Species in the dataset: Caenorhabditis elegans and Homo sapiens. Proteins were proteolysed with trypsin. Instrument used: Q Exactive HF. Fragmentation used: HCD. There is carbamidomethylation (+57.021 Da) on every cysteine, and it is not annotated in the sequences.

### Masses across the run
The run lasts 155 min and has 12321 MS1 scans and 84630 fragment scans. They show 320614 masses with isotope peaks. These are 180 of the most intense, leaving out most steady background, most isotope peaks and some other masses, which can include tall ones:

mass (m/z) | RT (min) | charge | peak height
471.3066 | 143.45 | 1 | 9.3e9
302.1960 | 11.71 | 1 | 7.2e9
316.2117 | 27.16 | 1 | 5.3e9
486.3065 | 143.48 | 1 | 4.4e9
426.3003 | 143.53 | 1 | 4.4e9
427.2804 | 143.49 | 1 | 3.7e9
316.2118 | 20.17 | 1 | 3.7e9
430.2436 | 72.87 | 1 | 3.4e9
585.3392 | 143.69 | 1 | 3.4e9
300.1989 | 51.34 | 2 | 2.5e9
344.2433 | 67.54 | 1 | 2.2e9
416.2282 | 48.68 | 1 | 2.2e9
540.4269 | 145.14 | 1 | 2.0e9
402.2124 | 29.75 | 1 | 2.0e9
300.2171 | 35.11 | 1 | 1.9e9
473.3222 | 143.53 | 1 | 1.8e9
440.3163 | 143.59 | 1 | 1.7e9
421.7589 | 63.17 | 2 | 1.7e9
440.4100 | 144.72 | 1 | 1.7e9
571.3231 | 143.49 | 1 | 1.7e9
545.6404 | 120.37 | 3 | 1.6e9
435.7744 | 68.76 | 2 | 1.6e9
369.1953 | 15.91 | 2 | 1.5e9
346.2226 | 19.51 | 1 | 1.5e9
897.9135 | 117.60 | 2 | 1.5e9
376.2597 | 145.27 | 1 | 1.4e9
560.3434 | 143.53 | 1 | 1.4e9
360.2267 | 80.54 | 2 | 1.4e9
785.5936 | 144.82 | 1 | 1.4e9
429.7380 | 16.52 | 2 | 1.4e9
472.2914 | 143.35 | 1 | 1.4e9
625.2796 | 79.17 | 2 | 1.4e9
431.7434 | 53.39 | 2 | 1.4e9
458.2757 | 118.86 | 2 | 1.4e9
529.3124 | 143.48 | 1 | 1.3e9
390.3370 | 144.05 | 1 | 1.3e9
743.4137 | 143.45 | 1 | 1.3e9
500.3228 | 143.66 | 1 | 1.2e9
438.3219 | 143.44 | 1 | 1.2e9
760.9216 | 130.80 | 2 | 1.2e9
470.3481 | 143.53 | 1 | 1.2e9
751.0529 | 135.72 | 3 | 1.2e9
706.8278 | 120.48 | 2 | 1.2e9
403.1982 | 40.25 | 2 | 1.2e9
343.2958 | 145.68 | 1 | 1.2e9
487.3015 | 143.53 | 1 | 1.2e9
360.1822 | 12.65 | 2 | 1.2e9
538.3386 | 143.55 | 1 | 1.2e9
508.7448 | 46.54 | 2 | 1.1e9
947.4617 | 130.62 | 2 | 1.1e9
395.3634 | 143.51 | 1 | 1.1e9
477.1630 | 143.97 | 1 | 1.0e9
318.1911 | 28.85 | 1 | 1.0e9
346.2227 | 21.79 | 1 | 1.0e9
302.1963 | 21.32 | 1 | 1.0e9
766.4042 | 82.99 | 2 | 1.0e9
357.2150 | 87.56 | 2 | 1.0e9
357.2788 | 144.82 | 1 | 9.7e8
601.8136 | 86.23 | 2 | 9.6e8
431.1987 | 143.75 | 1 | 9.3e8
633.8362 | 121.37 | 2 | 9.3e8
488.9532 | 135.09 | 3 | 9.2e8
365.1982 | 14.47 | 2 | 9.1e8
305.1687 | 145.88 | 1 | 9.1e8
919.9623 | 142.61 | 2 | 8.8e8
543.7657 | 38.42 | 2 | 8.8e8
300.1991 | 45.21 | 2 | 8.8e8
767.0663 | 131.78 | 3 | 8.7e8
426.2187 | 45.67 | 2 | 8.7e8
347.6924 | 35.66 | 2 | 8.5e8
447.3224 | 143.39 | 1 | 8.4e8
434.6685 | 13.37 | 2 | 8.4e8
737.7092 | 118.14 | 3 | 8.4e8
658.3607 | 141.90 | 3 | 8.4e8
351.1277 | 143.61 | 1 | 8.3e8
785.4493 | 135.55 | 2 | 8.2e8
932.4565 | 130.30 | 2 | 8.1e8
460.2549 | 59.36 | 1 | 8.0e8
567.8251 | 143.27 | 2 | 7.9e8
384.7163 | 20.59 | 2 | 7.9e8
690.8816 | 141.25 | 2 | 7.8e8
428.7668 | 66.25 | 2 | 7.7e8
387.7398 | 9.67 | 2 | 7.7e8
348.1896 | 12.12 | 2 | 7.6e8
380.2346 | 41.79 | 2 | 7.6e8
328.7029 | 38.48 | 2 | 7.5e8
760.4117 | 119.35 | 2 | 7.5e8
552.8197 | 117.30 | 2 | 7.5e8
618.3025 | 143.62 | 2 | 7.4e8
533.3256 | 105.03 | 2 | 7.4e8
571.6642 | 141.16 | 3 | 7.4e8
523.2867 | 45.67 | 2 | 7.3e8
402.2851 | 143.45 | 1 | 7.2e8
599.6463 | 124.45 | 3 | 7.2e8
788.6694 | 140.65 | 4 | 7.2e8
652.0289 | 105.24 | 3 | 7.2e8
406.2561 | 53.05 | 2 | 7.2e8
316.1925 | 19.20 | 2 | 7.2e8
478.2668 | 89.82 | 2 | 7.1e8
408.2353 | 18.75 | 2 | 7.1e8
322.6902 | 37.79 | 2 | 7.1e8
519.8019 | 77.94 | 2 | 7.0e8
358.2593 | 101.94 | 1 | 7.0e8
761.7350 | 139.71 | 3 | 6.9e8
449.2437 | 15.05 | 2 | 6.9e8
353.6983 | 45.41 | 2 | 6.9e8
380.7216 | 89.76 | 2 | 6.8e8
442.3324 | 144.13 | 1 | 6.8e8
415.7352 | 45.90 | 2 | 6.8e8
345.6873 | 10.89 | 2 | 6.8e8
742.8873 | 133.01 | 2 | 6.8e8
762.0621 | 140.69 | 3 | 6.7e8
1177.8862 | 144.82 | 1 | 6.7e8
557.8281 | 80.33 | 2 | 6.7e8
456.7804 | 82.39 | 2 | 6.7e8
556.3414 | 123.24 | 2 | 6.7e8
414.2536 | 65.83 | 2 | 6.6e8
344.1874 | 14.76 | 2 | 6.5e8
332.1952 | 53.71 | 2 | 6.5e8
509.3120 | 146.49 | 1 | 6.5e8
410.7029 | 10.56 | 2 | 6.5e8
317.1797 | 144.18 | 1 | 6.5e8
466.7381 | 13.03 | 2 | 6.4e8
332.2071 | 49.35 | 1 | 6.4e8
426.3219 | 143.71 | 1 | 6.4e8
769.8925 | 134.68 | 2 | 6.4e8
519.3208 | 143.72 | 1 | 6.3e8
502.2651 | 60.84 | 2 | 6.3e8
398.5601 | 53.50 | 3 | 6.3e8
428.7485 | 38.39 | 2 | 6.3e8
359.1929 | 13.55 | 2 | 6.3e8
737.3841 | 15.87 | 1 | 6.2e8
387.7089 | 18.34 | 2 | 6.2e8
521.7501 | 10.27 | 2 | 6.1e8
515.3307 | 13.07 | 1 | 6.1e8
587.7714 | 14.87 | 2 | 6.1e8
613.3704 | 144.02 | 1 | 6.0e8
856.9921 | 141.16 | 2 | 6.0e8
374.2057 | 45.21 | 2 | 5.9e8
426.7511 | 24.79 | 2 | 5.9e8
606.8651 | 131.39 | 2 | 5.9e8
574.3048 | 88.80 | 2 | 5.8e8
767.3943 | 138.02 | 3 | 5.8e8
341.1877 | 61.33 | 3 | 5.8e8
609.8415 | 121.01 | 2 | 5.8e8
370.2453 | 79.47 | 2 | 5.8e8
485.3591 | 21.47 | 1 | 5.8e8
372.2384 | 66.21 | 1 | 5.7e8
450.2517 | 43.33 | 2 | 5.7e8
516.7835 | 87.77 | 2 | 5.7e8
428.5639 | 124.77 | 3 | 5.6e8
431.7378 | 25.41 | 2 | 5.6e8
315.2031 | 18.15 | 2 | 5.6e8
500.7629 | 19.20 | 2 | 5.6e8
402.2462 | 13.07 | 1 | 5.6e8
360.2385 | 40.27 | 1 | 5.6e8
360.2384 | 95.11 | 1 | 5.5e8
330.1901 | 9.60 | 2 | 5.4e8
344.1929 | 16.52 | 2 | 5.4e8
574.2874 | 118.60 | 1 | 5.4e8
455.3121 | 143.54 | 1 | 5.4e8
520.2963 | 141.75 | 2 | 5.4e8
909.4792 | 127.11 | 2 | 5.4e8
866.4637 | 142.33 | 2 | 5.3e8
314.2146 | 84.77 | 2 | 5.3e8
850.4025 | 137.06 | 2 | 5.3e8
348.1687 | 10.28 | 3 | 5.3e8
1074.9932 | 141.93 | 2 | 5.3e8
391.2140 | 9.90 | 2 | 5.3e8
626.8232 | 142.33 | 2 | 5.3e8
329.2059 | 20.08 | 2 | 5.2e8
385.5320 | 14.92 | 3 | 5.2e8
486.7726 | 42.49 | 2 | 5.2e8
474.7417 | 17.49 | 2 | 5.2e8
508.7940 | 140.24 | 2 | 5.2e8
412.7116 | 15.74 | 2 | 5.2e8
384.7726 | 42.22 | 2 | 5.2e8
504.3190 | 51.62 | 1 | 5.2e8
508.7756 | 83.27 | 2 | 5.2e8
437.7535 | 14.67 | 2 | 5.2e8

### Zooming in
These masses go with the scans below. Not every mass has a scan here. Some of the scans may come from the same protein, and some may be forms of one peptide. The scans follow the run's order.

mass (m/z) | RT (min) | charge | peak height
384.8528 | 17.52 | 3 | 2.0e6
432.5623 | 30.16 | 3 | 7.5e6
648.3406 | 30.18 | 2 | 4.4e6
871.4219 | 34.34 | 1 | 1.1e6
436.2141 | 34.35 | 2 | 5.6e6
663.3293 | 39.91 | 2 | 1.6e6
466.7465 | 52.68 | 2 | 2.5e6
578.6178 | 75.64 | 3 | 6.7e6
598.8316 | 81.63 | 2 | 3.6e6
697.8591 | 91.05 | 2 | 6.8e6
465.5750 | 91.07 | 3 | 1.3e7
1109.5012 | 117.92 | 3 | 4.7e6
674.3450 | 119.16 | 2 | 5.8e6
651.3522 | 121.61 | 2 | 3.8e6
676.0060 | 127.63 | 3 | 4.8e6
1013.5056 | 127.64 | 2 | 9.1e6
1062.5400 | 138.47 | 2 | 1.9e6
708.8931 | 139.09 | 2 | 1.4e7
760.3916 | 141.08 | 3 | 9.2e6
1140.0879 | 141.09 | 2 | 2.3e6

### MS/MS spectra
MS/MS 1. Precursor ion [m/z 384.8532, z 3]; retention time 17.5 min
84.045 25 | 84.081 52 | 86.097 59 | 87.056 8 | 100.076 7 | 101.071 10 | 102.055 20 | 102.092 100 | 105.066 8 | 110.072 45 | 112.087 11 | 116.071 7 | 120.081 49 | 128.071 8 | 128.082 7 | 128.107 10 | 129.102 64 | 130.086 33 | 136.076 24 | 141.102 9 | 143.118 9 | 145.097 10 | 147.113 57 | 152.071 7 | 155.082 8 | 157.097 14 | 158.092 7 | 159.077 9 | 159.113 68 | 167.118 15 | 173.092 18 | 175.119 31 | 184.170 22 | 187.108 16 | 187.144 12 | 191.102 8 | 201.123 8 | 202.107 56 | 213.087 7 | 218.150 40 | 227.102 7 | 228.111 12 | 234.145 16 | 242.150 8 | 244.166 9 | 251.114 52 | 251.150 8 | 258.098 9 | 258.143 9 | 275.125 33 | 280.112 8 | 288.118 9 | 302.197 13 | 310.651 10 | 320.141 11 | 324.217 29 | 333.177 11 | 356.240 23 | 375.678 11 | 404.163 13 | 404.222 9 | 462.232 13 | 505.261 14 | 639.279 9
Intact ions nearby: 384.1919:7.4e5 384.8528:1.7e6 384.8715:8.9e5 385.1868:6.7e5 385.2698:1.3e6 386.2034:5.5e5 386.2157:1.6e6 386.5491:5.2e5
Best hit: HHEPFTADAK (99%)
From: Clustered mitochondria protein homolog (clu-1, P34466)
Assigned peaks: {"Imm-E-H2O": 84.045, "Imm-K-NH3": 84.081, "Imm-E": 102.055, "Imm-H": 110.072, "Imm-F": 120.081, "y1-H2O": 129.102, "y1-NH3": 130.086, "y1": 147.113, "y2-NH3": 201.123, "y2": 218.150, "b4(2+)": 251.114, "b2": 275.125, "int. TAD": 288.118, "y3": 333.177, "b3": 404.163, "y5": 505.261}

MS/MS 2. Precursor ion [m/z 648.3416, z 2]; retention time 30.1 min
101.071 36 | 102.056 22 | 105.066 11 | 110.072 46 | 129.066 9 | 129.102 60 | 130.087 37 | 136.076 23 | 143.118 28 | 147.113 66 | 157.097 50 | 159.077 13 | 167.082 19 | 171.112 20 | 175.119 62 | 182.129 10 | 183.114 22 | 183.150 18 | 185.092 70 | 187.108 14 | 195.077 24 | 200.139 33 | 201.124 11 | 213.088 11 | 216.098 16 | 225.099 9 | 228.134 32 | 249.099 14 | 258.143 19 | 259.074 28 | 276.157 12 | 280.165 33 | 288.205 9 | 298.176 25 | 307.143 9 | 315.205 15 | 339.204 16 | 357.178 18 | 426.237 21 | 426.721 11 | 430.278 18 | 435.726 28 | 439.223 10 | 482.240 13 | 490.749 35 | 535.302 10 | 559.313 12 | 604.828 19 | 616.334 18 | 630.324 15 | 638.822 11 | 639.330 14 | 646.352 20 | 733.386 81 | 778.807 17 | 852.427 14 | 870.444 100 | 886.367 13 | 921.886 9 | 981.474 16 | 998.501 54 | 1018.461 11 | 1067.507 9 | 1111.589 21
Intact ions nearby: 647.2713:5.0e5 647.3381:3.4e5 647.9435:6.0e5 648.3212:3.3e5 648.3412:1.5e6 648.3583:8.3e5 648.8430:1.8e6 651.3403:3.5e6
Best hit: SPIQHSSEAAIR (99%)
From: Ubiquitin carboxyl-terminal hydrolase 7 (math-33, Q7JKC3)
Assigned peaks: {"Imm-Q": 101.071, "Imm-E": 102.056, "Imm-H": 110.072, "a2": 157.097, "b2-H2O": 167.082, "y1": 175.119, "b2": 185.092, "int. HS": 225.099, "b3-H2O": 280.165, "y2": 288.205, "b3": 298.176, "int. PIQ": 339.204, "b4": 426.237, "y8-H2O(2+)": 426.721, "y4": 430.278, "y8(2+)": 435.726, "y9-H2O(2+)": 490.749, "y11(2+)": 604.828, "precursor-H2O(2+)": 639.330, "y6": 646.352, "y7": 733.386, "y8-H2O": 852.427, "y8": 870.444, "y9-NH3": 981.474, "y9": 998.501, "y10": 1111.589}

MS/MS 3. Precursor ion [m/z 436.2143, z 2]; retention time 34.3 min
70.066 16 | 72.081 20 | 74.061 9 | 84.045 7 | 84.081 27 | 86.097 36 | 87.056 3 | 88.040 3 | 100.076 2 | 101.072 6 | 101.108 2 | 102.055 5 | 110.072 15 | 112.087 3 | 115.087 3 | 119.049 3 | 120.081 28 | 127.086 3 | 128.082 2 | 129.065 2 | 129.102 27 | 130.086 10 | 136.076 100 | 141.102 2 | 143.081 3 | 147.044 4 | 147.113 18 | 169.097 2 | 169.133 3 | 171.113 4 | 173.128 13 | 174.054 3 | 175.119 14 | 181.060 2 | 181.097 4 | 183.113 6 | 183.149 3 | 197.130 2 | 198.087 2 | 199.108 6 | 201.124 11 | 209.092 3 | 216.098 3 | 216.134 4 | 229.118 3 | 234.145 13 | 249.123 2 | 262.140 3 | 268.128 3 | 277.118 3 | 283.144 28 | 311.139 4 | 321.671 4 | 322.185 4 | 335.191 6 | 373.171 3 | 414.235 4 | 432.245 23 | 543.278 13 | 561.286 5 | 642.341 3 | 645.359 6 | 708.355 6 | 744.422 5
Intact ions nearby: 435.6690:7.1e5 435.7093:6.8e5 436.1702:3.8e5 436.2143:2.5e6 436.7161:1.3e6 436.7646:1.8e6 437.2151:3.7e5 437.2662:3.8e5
Best hit: YFEPTSK (99%)
From: Heavy metal tolerance factor 1 (hmt-1, G5EFD4)
Assigned peaks: {"Imm-P": 70.066, "Imm-T": 74.061, "Imm-E-H2O": 84.045, "Imm-K-NH3": 84.081, "Imm-K": 101.108, "Imm-E": 102.055, "Imm-F": 120.081, "y1-H2O": 129.102, "y1-NH3": 130.086, "Imm-Y": 136.076, "y1": 147.113, "int. PT-CO": 171.113, "int. PT-H2O": 181.097, "int. PT": 199.108, "y2-H2O": 216.134, "y2": 234.145, "int. FE-CO": 249.123, "int. FE": 277.118, "a2": 283.144, "b2": 311.139, "y3": 335.191, "y4-H2O": 414.235, "y4": 432.245, "y5-H2O": 543.278, "y5": 561.286, "y6": 708.355}

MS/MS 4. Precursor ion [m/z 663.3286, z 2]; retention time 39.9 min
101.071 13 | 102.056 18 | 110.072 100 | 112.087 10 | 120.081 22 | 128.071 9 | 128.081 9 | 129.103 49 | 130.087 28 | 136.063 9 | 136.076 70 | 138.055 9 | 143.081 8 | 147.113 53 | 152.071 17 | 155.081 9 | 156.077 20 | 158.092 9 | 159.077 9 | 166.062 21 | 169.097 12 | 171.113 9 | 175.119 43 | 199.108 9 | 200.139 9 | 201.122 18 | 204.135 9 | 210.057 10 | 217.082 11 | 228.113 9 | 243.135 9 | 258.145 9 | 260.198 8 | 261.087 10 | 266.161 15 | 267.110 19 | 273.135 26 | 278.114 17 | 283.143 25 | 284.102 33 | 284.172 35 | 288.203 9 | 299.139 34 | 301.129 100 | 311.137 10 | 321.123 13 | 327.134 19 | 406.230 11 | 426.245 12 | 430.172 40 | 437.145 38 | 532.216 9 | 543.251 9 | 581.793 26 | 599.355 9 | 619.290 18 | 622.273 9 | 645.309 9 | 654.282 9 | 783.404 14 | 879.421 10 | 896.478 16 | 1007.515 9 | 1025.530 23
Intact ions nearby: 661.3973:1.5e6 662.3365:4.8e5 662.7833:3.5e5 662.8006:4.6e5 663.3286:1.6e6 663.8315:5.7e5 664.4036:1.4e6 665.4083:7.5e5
Best hit: YHELLEDAAHK (99%)
From: Clustered mitochondria protein homolog (clu-1, P34466)
Assigned peaks: {"Imm-E": 102.056, "Imm-H": 110.072, "y1-H2O": 129.103, "y1-NH3": 130.087, "Imm-Y": 136.076, "int. AA": 143.081, "y1": 147.113, "int. EL": 243.135, "y2-H2O": 266.161, "int. HE": 267.110, "a2": 273.135, "y2": 284.172, "b2": 301.129, "y4": 426.245, "b3": 430.172, "b4": 543.251, "y10(2+)": 581.793, "y7": 783.404, "y8": 896.478, "y9-H2O": 1007.515, "y9": 1025.530}

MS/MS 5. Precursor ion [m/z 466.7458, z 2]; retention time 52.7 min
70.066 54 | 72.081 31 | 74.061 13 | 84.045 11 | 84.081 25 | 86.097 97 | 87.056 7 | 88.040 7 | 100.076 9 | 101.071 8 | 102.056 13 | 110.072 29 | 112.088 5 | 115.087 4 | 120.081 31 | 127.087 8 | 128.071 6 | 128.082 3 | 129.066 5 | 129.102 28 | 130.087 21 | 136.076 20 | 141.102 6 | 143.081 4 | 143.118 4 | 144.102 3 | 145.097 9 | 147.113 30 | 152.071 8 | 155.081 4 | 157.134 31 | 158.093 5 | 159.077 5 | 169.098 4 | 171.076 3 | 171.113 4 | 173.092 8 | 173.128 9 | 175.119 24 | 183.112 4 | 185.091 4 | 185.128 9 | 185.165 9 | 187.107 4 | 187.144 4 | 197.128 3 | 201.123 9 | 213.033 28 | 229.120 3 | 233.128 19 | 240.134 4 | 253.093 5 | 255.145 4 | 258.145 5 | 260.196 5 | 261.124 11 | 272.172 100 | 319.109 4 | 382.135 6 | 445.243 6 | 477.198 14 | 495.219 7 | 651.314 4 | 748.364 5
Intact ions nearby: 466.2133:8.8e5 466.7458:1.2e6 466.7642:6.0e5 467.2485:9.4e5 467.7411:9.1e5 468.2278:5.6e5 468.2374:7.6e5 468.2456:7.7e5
Best hit: ALPYTDPR (98%)
From: Heavy metal tolerance factor 1 (hmt-1, G5EFD4)
Assigned peaks: {"Imm-P": 70.066, "Imm-T": 74.061, "Imm-L/I": 86.097, "Imm-D": 88.040, "Imm-R-NH3": 112.088, "Imm-Y": 136.076, "a2": 157.134, "y1-NH3": 158.093, "y1": 175.119, "b2": 185.128, "int. PY-CO": 233.128, "y2-NH3": 255.145, "int. PY": 261.124, "y2": 272.172, "b4": 445.243, "int. PYTD": 477.198, "y5": 651.314, "y6": 748.364}

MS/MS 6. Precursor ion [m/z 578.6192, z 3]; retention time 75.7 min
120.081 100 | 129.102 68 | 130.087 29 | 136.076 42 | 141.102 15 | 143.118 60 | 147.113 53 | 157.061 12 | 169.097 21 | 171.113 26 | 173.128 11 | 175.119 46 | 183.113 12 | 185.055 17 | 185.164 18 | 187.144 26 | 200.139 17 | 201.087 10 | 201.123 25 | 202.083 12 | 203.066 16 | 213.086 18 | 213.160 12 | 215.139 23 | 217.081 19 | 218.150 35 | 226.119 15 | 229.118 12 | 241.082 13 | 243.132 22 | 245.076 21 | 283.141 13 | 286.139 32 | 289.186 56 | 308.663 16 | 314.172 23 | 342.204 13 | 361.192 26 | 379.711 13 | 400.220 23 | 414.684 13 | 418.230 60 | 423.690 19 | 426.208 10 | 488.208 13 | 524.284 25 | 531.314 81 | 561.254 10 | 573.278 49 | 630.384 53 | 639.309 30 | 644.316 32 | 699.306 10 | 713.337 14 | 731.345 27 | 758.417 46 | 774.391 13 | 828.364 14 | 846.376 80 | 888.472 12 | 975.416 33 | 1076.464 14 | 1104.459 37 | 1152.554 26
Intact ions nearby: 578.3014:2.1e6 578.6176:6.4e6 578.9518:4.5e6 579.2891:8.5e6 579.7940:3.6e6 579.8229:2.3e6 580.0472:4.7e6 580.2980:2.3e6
Best hit: FGRPDASDEEVIEAAK (99%)
From: Heavy metal tolerance factor 1 (hmt-1, G5EFD4)
Assigned peaks: {"Imm-F": 120.081, "y1-H2O": 129.102, "y1-NH3": 130.087, "y1": 147.113, "int. SD-H2O": 185.055, "int. VI-CO": 185.164, "y2-H2O": 200.139, "int. EA": 201.087, "y2-NH3": 201.123, "int. SD": 203.066, "int. PD": 213.086, "int. VI": 213.160, "int. IE-CO": 215.139, "int. DE-CO": 217.081, "y2": 218.150, "int. EV": 229.118, "int. IE": 243.132, "int. DE": 245.076, "y3": 289.186, "int. IEA": 314.172, "int. EVI": 342.204, "y4-H2O": 400.220, "b8-H2O(2+)": 414.684, "y4": 418.230, "b8(2+)": 423.690, "int. GRPD": 426.208, "b9(2+)": 488.208, "y5": 531.314, "b5": 573.278, "y6": 630.384, "b6": 644.316, "b7-H2O": 713.337, "b7": 731.345, "b8-H2O": 828.364, "b8": 846.376, "y8": 888.472, "b9": 975.416, "a10": 1076.464, "b10": 1104.459}

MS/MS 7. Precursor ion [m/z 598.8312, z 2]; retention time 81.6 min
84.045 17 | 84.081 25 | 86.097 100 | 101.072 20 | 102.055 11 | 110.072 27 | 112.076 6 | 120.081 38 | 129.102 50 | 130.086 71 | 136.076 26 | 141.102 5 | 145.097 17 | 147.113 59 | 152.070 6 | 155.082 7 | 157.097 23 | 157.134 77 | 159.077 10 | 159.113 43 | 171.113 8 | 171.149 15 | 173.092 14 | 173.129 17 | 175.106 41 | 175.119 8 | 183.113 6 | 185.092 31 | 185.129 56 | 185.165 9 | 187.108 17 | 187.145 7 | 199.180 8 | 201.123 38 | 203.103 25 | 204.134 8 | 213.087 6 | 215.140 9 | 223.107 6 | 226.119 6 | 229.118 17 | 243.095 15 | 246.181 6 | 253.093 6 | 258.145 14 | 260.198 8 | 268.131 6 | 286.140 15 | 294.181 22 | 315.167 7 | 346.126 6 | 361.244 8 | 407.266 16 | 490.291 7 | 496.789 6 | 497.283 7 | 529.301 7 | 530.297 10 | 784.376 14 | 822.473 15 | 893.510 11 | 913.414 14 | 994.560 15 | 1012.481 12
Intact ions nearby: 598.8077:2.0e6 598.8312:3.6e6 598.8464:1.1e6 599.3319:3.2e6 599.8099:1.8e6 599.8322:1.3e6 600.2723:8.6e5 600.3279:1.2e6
Best hit: TTTATNSILFK (99%)
From: PB1 domain-containing protein (numr-2, Q19209)
Assigned peaks: {"Imm-K-NH3": 84.081, "Imm-L/I": 86.097, "Imm-F": 120.081, "y1-H2O": 129.102, "y1-NH3": 130.086, "y1": 147.113, "a2": 175.106, "b2-H2O": 185.092, "b2": 203.103, "b3-H2O": 286.140, "y2": 294.181, "int. NSI": 315.167, "y3": 407.266, "y7": 822.473, "y8": 893.510, "y9": 994.560}

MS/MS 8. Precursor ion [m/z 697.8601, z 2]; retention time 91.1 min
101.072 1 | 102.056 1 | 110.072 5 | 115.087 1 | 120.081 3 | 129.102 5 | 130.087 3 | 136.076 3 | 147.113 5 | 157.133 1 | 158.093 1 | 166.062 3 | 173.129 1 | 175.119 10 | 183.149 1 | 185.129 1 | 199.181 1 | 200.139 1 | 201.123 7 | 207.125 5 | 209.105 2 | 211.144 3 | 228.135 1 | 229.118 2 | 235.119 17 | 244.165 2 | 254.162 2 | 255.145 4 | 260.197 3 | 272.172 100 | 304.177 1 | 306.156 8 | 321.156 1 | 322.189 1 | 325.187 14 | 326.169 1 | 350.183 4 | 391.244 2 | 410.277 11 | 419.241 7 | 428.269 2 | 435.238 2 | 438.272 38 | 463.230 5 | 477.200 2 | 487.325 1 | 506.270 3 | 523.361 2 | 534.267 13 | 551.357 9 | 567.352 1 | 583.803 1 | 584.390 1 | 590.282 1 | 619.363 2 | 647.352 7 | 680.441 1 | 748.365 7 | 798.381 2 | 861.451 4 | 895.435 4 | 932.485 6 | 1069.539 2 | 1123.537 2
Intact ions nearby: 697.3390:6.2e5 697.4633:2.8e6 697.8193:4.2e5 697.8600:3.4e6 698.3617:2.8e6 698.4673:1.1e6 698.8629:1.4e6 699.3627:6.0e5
Against scan 5, the neutral mass is about 462.23 Da heavier. Recurring here: scan 5's y1, y2 and y6. Shifted by that mass: scan 5's b2 to 647.352 (b6 here).
Best hit: DLPHALPYTDPR (99%)
From: Heavy metal tolerance factor 1 (hmt-1, G5EFD4)
Assigned peaks: {"Imm-H": 110.072, "Imm-Y": 136.076, "int. AL-CO": 157.133, "y1-NH3": 158.093, "y1": 175.119, "int. LP-CO": 183.149, "int. AL": 185.129, "a2": 201.123, "int. PH-CO": 207.125, "int. HA": 209.105, "int. LP": 211.144, "b2": 229.118, "int. PH": 235.119, "y2-H2O": 254.162, "y2-NH3": 255.145, "y2": 272.172, "int. PHA": 306.156, "int. HAL": 322.189, "b3": 326.169, "int. LPHA": 419.241, "a4": 435.238, "b4": 463.230, "int. PYTD": 477.200, "a5": 506.270, "b5": 534.267, "y10(2+)": 583.803, "b6": 647.352, "y6": 748.365, "y7": 861.451, "y8": 932.485, "y9": 1069.539, "b10": 1123.537}

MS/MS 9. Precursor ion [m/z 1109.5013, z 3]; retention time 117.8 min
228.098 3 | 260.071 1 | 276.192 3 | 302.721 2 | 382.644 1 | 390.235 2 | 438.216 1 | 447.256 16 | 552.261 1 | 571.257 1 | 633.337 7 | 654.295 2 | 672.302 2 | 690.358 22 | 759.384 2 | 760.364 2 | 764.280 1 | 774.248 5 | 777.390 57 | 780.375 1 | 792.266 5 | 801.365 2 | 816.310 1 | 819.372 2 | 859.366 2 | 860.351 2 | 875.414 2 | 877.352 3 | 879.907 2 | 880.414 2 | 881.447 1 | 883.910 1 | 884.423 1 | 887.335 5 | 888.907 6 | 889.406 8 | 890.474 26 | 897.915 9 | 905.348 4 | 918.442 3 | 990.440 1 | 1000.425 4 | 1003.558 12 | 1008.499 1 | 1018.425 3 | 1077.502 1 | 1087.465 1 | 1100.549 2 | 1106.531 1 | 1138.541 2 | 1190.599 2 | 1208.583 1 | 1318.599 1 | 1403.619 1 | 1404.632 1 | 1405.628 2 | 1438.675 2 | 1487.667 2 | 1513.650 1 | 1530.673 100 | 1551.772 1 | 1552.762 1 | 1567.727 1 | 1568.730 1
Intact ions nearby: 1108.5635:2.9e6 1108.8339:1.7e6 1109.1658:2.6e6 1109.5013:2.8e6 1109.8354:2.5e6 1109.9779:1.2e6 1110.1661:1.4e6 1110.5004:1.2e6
Best hit: unidentified

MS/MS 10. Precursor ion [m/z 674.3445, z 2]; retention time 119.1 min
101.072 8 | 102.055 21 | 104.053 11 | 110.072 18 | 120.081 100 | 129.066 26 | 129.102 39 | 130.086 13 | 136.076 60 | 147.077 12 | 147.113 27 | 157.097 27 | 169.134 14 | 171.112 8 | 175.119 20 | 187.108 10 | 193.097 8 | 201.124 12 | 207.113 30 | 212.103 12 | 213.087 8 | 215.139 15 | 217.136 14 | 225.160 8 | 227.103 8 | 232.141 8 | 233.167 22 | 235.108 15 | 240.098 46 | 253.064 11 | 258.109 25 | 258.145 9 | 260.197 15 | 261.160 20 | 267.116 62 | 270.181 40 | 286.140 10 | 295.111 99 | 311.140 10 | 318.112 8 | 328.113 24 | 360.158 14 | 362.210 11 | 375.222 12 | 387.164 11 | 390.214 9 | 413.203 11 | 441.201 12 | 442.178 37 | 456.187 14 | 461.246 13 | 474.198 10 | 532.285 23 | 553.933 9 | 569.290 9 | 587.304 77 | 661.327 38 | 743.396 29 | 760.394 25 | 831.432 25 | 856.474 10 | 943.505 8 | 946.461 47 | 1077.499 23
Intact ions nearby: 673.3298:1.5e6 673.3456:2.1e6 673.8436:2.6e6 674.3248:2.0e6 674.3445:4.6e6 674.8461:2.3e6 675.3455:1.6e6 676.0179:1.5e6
Best hit: GVLMDAVEAATNR selected as M+1 (99%)
From: Pyrroline-5-carboxylate reductase (pycr-1, Q21544)
Assigned peaks: {"Imm-E": 102.055, "Imm-M": 104.053, "a2": 129.102, "b2": 157.097, "y1": 175.119, "b3": 270.181, "int. DAV": 286.140, "int. MDA": 318.112, "int. LMD": 360.158, "y3": 390.214, "y4": 461.246, "y5": 532.285, "y6": 661.327, "y7": 760.394, "y8": 831.432, "y9": 946.461, "y10": 1077.499}
Probable second peptide in the scan: EQFSIGVPDDLK, 2+, precursor 674.34. Ions: y1 147.113, b2 258.109, y2 260.197, y3 375.222, y5 587.304, y7 743.396, y8 856.474, y9 943.505

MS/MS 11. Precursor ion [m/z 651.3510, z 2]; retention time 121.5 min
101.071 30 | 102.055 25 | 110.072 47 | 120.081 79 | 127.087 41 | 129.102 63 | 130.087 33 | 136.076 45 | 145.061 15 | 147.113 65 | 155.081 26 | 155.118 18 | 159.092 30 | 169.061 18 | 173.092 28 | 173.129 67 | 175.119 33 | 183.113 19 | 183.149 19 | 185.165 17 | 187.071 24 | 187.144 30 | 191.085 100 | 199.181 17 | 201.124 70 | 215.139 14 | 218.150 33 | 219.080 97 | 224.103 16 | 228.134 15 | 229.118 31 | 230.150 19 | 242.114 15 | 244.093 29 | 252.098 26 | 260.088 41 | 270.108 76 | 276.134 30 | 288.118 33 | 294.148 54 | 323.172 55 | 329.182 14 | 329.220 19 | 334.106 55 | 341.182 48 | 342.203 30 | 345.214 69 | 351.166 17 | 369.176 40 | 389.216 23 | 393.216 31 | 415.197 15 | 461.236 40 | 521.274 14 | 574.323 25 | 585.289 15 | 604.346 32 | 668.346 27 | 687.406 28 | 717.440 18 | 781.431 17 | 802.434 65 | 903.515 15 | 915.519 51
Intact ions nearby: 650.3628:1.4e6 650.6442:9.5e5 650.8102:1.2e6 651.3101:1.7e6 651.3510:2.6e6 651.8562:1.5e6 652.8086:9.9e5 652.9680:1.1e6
Best hit: EGTVIDIINEAK (99%)
From: Ubiquitin carboxyl-terminal hydrolase 7 (math-33, Q7JKC3)
Assigned peaks: {"a1": 102.055, "y1-H2O": 129.102, "y1-NH3": 130.087, "y1": 147.113, "b2-H2O": 169.061, "b2": 187.071, "y2-NH3": 201.124, "y2": 218.150, "b3-H2O": 270.108, "b3": 288.118, "y3-H2O": 329.182, "int. IDI": 342.203, "b4-H2O": 369.176, "y4": 461.236, "y5": 574.323, "y6": 687.406, "y7": 802.434, "y8": 915.519}
Probable second peptide in the scan: M(+15.99)ADWLFQVM(+15.99)K, 2+, precursor 650.81. Ions: b2 219.080, y2 294.148, b3 334.106, y3 393.216, y4 521.274, y5 668.346, y6 781.431

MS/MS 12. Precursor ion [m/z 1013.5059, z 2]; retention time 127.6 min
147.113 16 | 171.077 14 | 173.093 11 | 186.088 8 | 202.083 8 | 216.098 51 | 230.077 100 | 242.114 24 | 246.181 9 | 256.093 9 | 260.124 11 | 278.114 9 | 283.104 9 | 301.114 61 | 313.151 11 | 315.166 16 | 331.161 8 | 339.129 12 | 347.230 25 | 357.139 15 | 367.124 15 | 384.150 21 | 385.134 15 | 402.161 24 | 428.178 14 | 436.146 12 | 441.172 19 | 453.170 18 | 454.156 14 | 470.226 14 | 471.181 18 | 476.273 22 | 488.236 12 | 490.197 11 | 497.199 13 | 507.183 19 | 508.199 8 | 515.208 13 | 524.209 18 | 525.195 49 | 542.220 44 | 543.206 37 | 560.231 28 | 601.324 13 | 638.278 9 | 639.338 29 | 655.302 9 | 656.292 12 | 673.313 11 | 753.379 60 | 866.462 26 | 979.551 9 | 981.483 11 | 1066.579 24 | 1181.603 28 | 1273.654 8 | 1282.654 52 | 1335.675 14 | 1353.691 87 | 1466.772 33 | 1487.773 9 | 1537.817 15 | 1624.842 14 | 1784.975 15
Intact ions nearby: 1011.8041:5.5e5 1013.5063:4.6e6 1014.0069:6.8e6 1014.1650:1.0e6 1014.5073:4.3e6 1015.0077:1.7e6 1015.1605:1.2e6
Best hit: DNATSAIATDSLINYETVK (99%)
From: Heavy metal tolerance factor 1 (hmt-1, G5EFD4)
Assigned peaks: {"y1": 147.113, "int. AT": 173.093, "int. NA": 186.088, "a2": 202.083, "b2": 230.077, "int. ATS-H2O": 242.114, "y2": 246.181, "int. ATS": 260.124, "int. NY": 278.114, "b3-H2O": 283.104, "b3": 301.114, "int. ATSA": 331.161, "y3": 347.230, "b4-H2O": 384.150, "b4-NH3": 385.134, "b4": 402.161, "b5-H2O": 471.181, "y4": 476.273, "b6-H2O": 542.220, "b6-NH3": 543.206, "b6": 560.231, "y5": 639.338, "b7-H2O": 655.302, "b7-NH3": 656.292, "b7": 673.313, "y6": 753.379, "y7": 866.462, "y8": 979.551, "y9": 1066.579, "y10": 1181.603, "y11": 1282.654, "y12-H2O": 1335.675, "y12": 1353.691, "y13": 1466.772, "y14": 1537.817, "y15": 1624.842}

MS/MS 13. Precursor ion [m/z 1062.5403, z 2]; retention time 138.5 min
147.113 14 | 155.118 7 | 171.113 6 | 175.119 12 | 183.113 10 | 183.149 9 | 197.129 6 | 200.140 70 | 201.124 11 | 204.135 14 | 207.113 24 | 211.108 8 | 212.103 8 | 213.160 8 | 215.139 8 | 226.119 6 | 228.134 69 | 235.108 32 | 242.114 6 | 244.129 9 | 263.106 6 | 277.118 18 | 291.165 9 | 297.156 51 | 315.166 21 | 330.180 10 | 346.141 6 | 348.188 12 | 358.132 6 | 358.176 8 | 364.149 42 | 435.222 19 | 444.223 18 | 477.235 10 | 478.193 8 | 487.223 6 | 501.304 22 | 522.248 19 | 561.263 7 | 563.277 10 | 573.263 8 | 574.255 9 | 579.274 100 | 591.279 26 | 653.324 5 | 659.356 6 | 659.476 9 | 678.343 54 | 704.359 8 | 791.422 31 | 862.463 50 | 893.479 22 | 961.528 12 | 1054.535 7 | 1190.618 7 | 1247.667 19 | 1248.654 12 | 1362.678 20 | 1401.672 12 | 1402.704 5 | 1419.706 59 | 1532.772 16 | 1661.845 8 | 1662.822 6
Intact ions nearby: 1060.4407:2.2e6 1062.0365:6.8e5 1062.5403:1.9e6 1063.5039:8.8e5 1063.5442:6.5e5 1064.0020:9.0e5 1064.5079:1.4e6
Best hit: NISFEIGN(+0.98)GQTVALVGSSGSGK selected as M+1 (85%)
From: Heavy metal tolerance factor 1 (hmt-1, G5EFD4)
Assigned peaks: {"y1": 147.113, "int. IG": 171.113, "int. IS-H2O": 183.113, "a2": 200.140, "int. IS": 201.124, "y2": 204.135, "int. SF-CO": 207.113, "b2-NH3": 211.108, "int. LV": 213.160, "int. VGS-H2O": 226.119, "b2": 228.134, "int. SF": 235.108, "int. VGS": 244.129, "int. FE": 277.118, "y3": 291.165, "b3-H2O": 297.156, "b3": 315.166, "y4-H2O": 330.180, "int. SFE-H2O": 346.141, "y4": 348.188, "int. SFE": 364.149, "y5": 435.222, "b4-H2O": 444.223, "int. ISFE": 477.235, "y6": 522.248, "y7-H2O": 561.263, "b5-H2O": 573.263, "b5-NH3": 574.255, "y7": 579.274, "b5": 591.279, "y8": 678.343, "b6": 704.359, "y9": 791.422, "y10": 862.463, "y11": 961.528, "y13": 1190.618, "y14": 1247.667, "y15": 1362.678, "y16-NH3": 1402.704, "y16": 1419.706, "y17": 1532.772, "y18": 1661.845}

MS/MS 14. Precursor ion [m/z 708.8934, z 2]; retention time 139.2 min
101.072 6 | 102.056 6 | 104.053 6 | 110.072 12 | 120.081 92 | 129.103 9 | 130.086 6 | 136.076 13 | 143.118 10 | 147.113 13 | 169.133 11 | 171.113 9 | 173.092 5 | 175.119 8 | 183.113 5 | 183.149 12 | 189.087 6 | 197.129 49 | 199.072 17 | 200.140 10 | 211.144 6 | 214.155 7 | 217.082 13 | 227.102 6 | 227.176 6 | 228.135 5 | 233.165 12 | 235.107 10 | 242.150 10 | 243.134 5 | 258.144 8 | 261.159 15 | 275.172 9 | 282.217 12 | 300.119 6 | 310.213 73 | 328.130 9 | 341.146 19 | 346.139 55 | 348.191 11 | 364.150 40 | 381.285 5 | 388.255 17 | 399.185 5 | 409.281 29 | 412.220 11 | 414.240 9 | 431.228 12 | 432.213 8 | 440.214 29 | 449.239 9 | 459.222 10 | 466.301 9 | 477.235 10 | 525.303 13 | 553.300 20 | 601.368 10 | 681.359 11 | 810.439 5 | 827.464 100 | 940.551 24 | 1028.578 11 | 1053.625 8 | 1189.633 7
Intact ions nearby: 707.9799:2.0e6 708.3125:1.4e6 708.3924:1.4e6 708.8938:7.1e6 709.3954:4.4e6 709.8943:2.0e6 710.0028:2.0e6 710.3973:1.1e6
Best hit: ESFLLPENVLQK (99%)
From: Replication factor C subunit 3 (rfc-3, Q18547)
Assigned peaks: {"Imm-Q": 101.072, "a1": 102.056, "Imm-F": 120.081, "y1-H2O": 129.103, "y1-NH3": 130.086, "y1": 147.113, "int. LP-CO": 183.149, "a2": 189.087, "b2-H2O": 199.072, "int. LP": 211.144, "int. LQ-CO": 214.155, "b2": 217.082, "int. PE": 227.102, "int. LL": 227.176, "int. FL-CO": 233.165, "int. SF": 235.107, "int. LQ": 242.150, "y2-NH3": 258.144, "int. FL": 261.159, "y2": 275.172, "int. PEN": 341.146, "b3-H2O": 346.139, "int. SFL": 348.191, "b3": 364.150, "y3": 388.255, "y7(2+)": 414.240, "int. PENV": 440.214, "a4": 449.239, "b4-H2O": 459.222, "b4": 477.235, "int. PENVL": 553.300, "y5": 601.368, "int. PENVLQ": 681.359, "y7-NH3": 810.439, "y7": 827.464, "y8": 940.551, "y9": 1053.625}

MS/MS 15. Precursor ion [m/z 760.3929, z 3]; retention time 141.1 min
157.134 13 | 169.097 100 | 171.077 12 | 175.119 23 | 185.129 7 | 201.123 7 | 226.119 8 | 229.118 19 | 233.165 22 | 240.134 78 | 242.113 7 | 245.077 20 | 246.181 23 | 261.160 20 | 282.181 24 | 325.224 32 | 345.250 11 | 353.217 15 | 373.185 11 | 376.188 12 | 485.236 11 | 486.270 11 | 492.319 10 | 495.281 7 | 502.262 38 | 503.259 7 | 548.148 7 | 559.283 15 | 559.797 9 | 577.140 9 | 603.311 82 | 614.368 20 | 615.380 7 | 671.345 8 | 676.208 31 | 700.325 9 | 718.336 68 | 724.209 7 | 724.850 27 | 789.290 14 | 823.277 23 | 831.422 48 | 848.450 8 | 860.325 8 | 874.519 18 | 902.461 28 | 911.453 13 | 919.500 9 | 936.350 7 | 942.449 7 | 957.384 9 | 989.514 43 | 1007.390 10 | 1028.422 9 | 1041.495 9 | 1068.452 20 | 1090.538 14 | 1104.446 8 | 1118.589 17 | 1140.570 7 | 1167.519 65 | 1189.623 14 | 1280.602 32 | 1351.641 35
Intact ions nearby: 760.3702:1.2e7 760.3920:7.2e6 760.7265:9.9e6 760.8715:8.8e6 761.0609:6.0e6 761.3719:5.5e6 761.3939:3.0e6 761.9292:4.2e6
Best hit: KPQFIFLDEATSALDTPTER (99%)
From: Heavy metal tolerance factor 1 (hmt-1, G5EFD4)
Assigned peaks: {"b3-NH3(2+)": 169.097, "y1": 175.119, "int. PQF": 373.185, "int. FLD": 376.188, "y4-NH3": 485.236, "b8-H2O(2+)": 486.270, "b8(2+)": 495.281, "y4": 502.262, "b9(2+)": 559.797, "y5": 603.311, "b5": 614.368, "y6-H2O": 700.325, "y6": 718.336, "y7": 831.422, "b7": 874.519, "y8": 902.461, "y10": 1090.538, "b9": 1118.589, "b10": 1189.623}

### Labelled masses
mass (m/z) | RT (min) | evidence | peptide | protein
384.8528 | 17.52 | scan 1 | HHEPFTADAK | clu-1
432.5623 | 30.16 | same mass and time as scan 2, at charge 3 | SPIQHSSEAAIR | math-33
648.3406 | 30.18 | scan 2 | SPIQHSSEAAIR | math-33
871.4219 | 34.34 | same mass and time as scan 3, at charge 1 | YFEPTSK | hmt-1
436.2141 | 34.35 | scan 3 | YFEPTSK | hmt-1
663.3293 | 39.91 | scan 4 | YHELLEDAAHK | clu-1
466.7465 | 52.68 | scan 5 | ALPYTDPR | hmt-1
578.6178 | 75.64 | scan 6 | FGRPDASDEEVIEAAK | hmt-1
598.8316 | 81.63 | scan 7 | TTTATNSILFK | numr-2
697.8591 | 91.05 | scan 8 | DLPHALPYTDPR | hmt-1
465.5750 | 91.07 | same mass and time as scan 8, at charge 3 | DLPHALPYTDPR | hmt-1
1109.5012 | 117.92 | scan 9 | unassigned | -
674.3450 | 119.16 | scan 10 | GVLMDAVEAATNR selected as M+1 | pycr-1
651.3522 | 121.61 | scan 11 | EGTVIDIINEAK | math-33
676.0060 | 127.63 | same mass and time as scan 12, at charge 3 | DNATSAIATDSLINYETVK | hmt-1
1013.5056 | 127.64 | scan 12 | DNATSAIATDSLINYETVK | hmt-1
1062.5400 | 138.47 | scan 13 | NISFEIGN(+0.98)GQTVALVGSSGSGK selected as M+1 | hmt-1
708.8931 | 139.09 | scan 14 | ESFLLPENVLQK | rfc-3
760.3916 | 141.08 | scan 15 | KPQFIFLDEATSALDTPTER | hmt-1
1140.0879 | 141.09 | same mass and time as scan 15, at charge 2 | KPQFIFLDEATSALDTPTER | hmt-1

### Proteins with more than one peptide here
- Scans 1 and 4: 2 peptides of Clustered mitochondria protein homolog (clu-1, P34466). These scans cover residues 516-526 and 939-948 of its 1247 residues.
- Scans 2 and 11: 2 peptides of Ubiquitin carboxyl-terminal hydrolase 7 (math-33, Q7JKC3). These scans cover residues 938-949 and 1121-1132 of its 1135 residues.
- Scans 3, 5, 6, 8, 12, 13 and 15: 7 peptides of Heavy metal tolerance factor 1 (hmt-1, G5EFD4). These scans cover residues 155-161, 405-423, 536-547, 568-589, 646-661 and 704-723 of its 801 residues.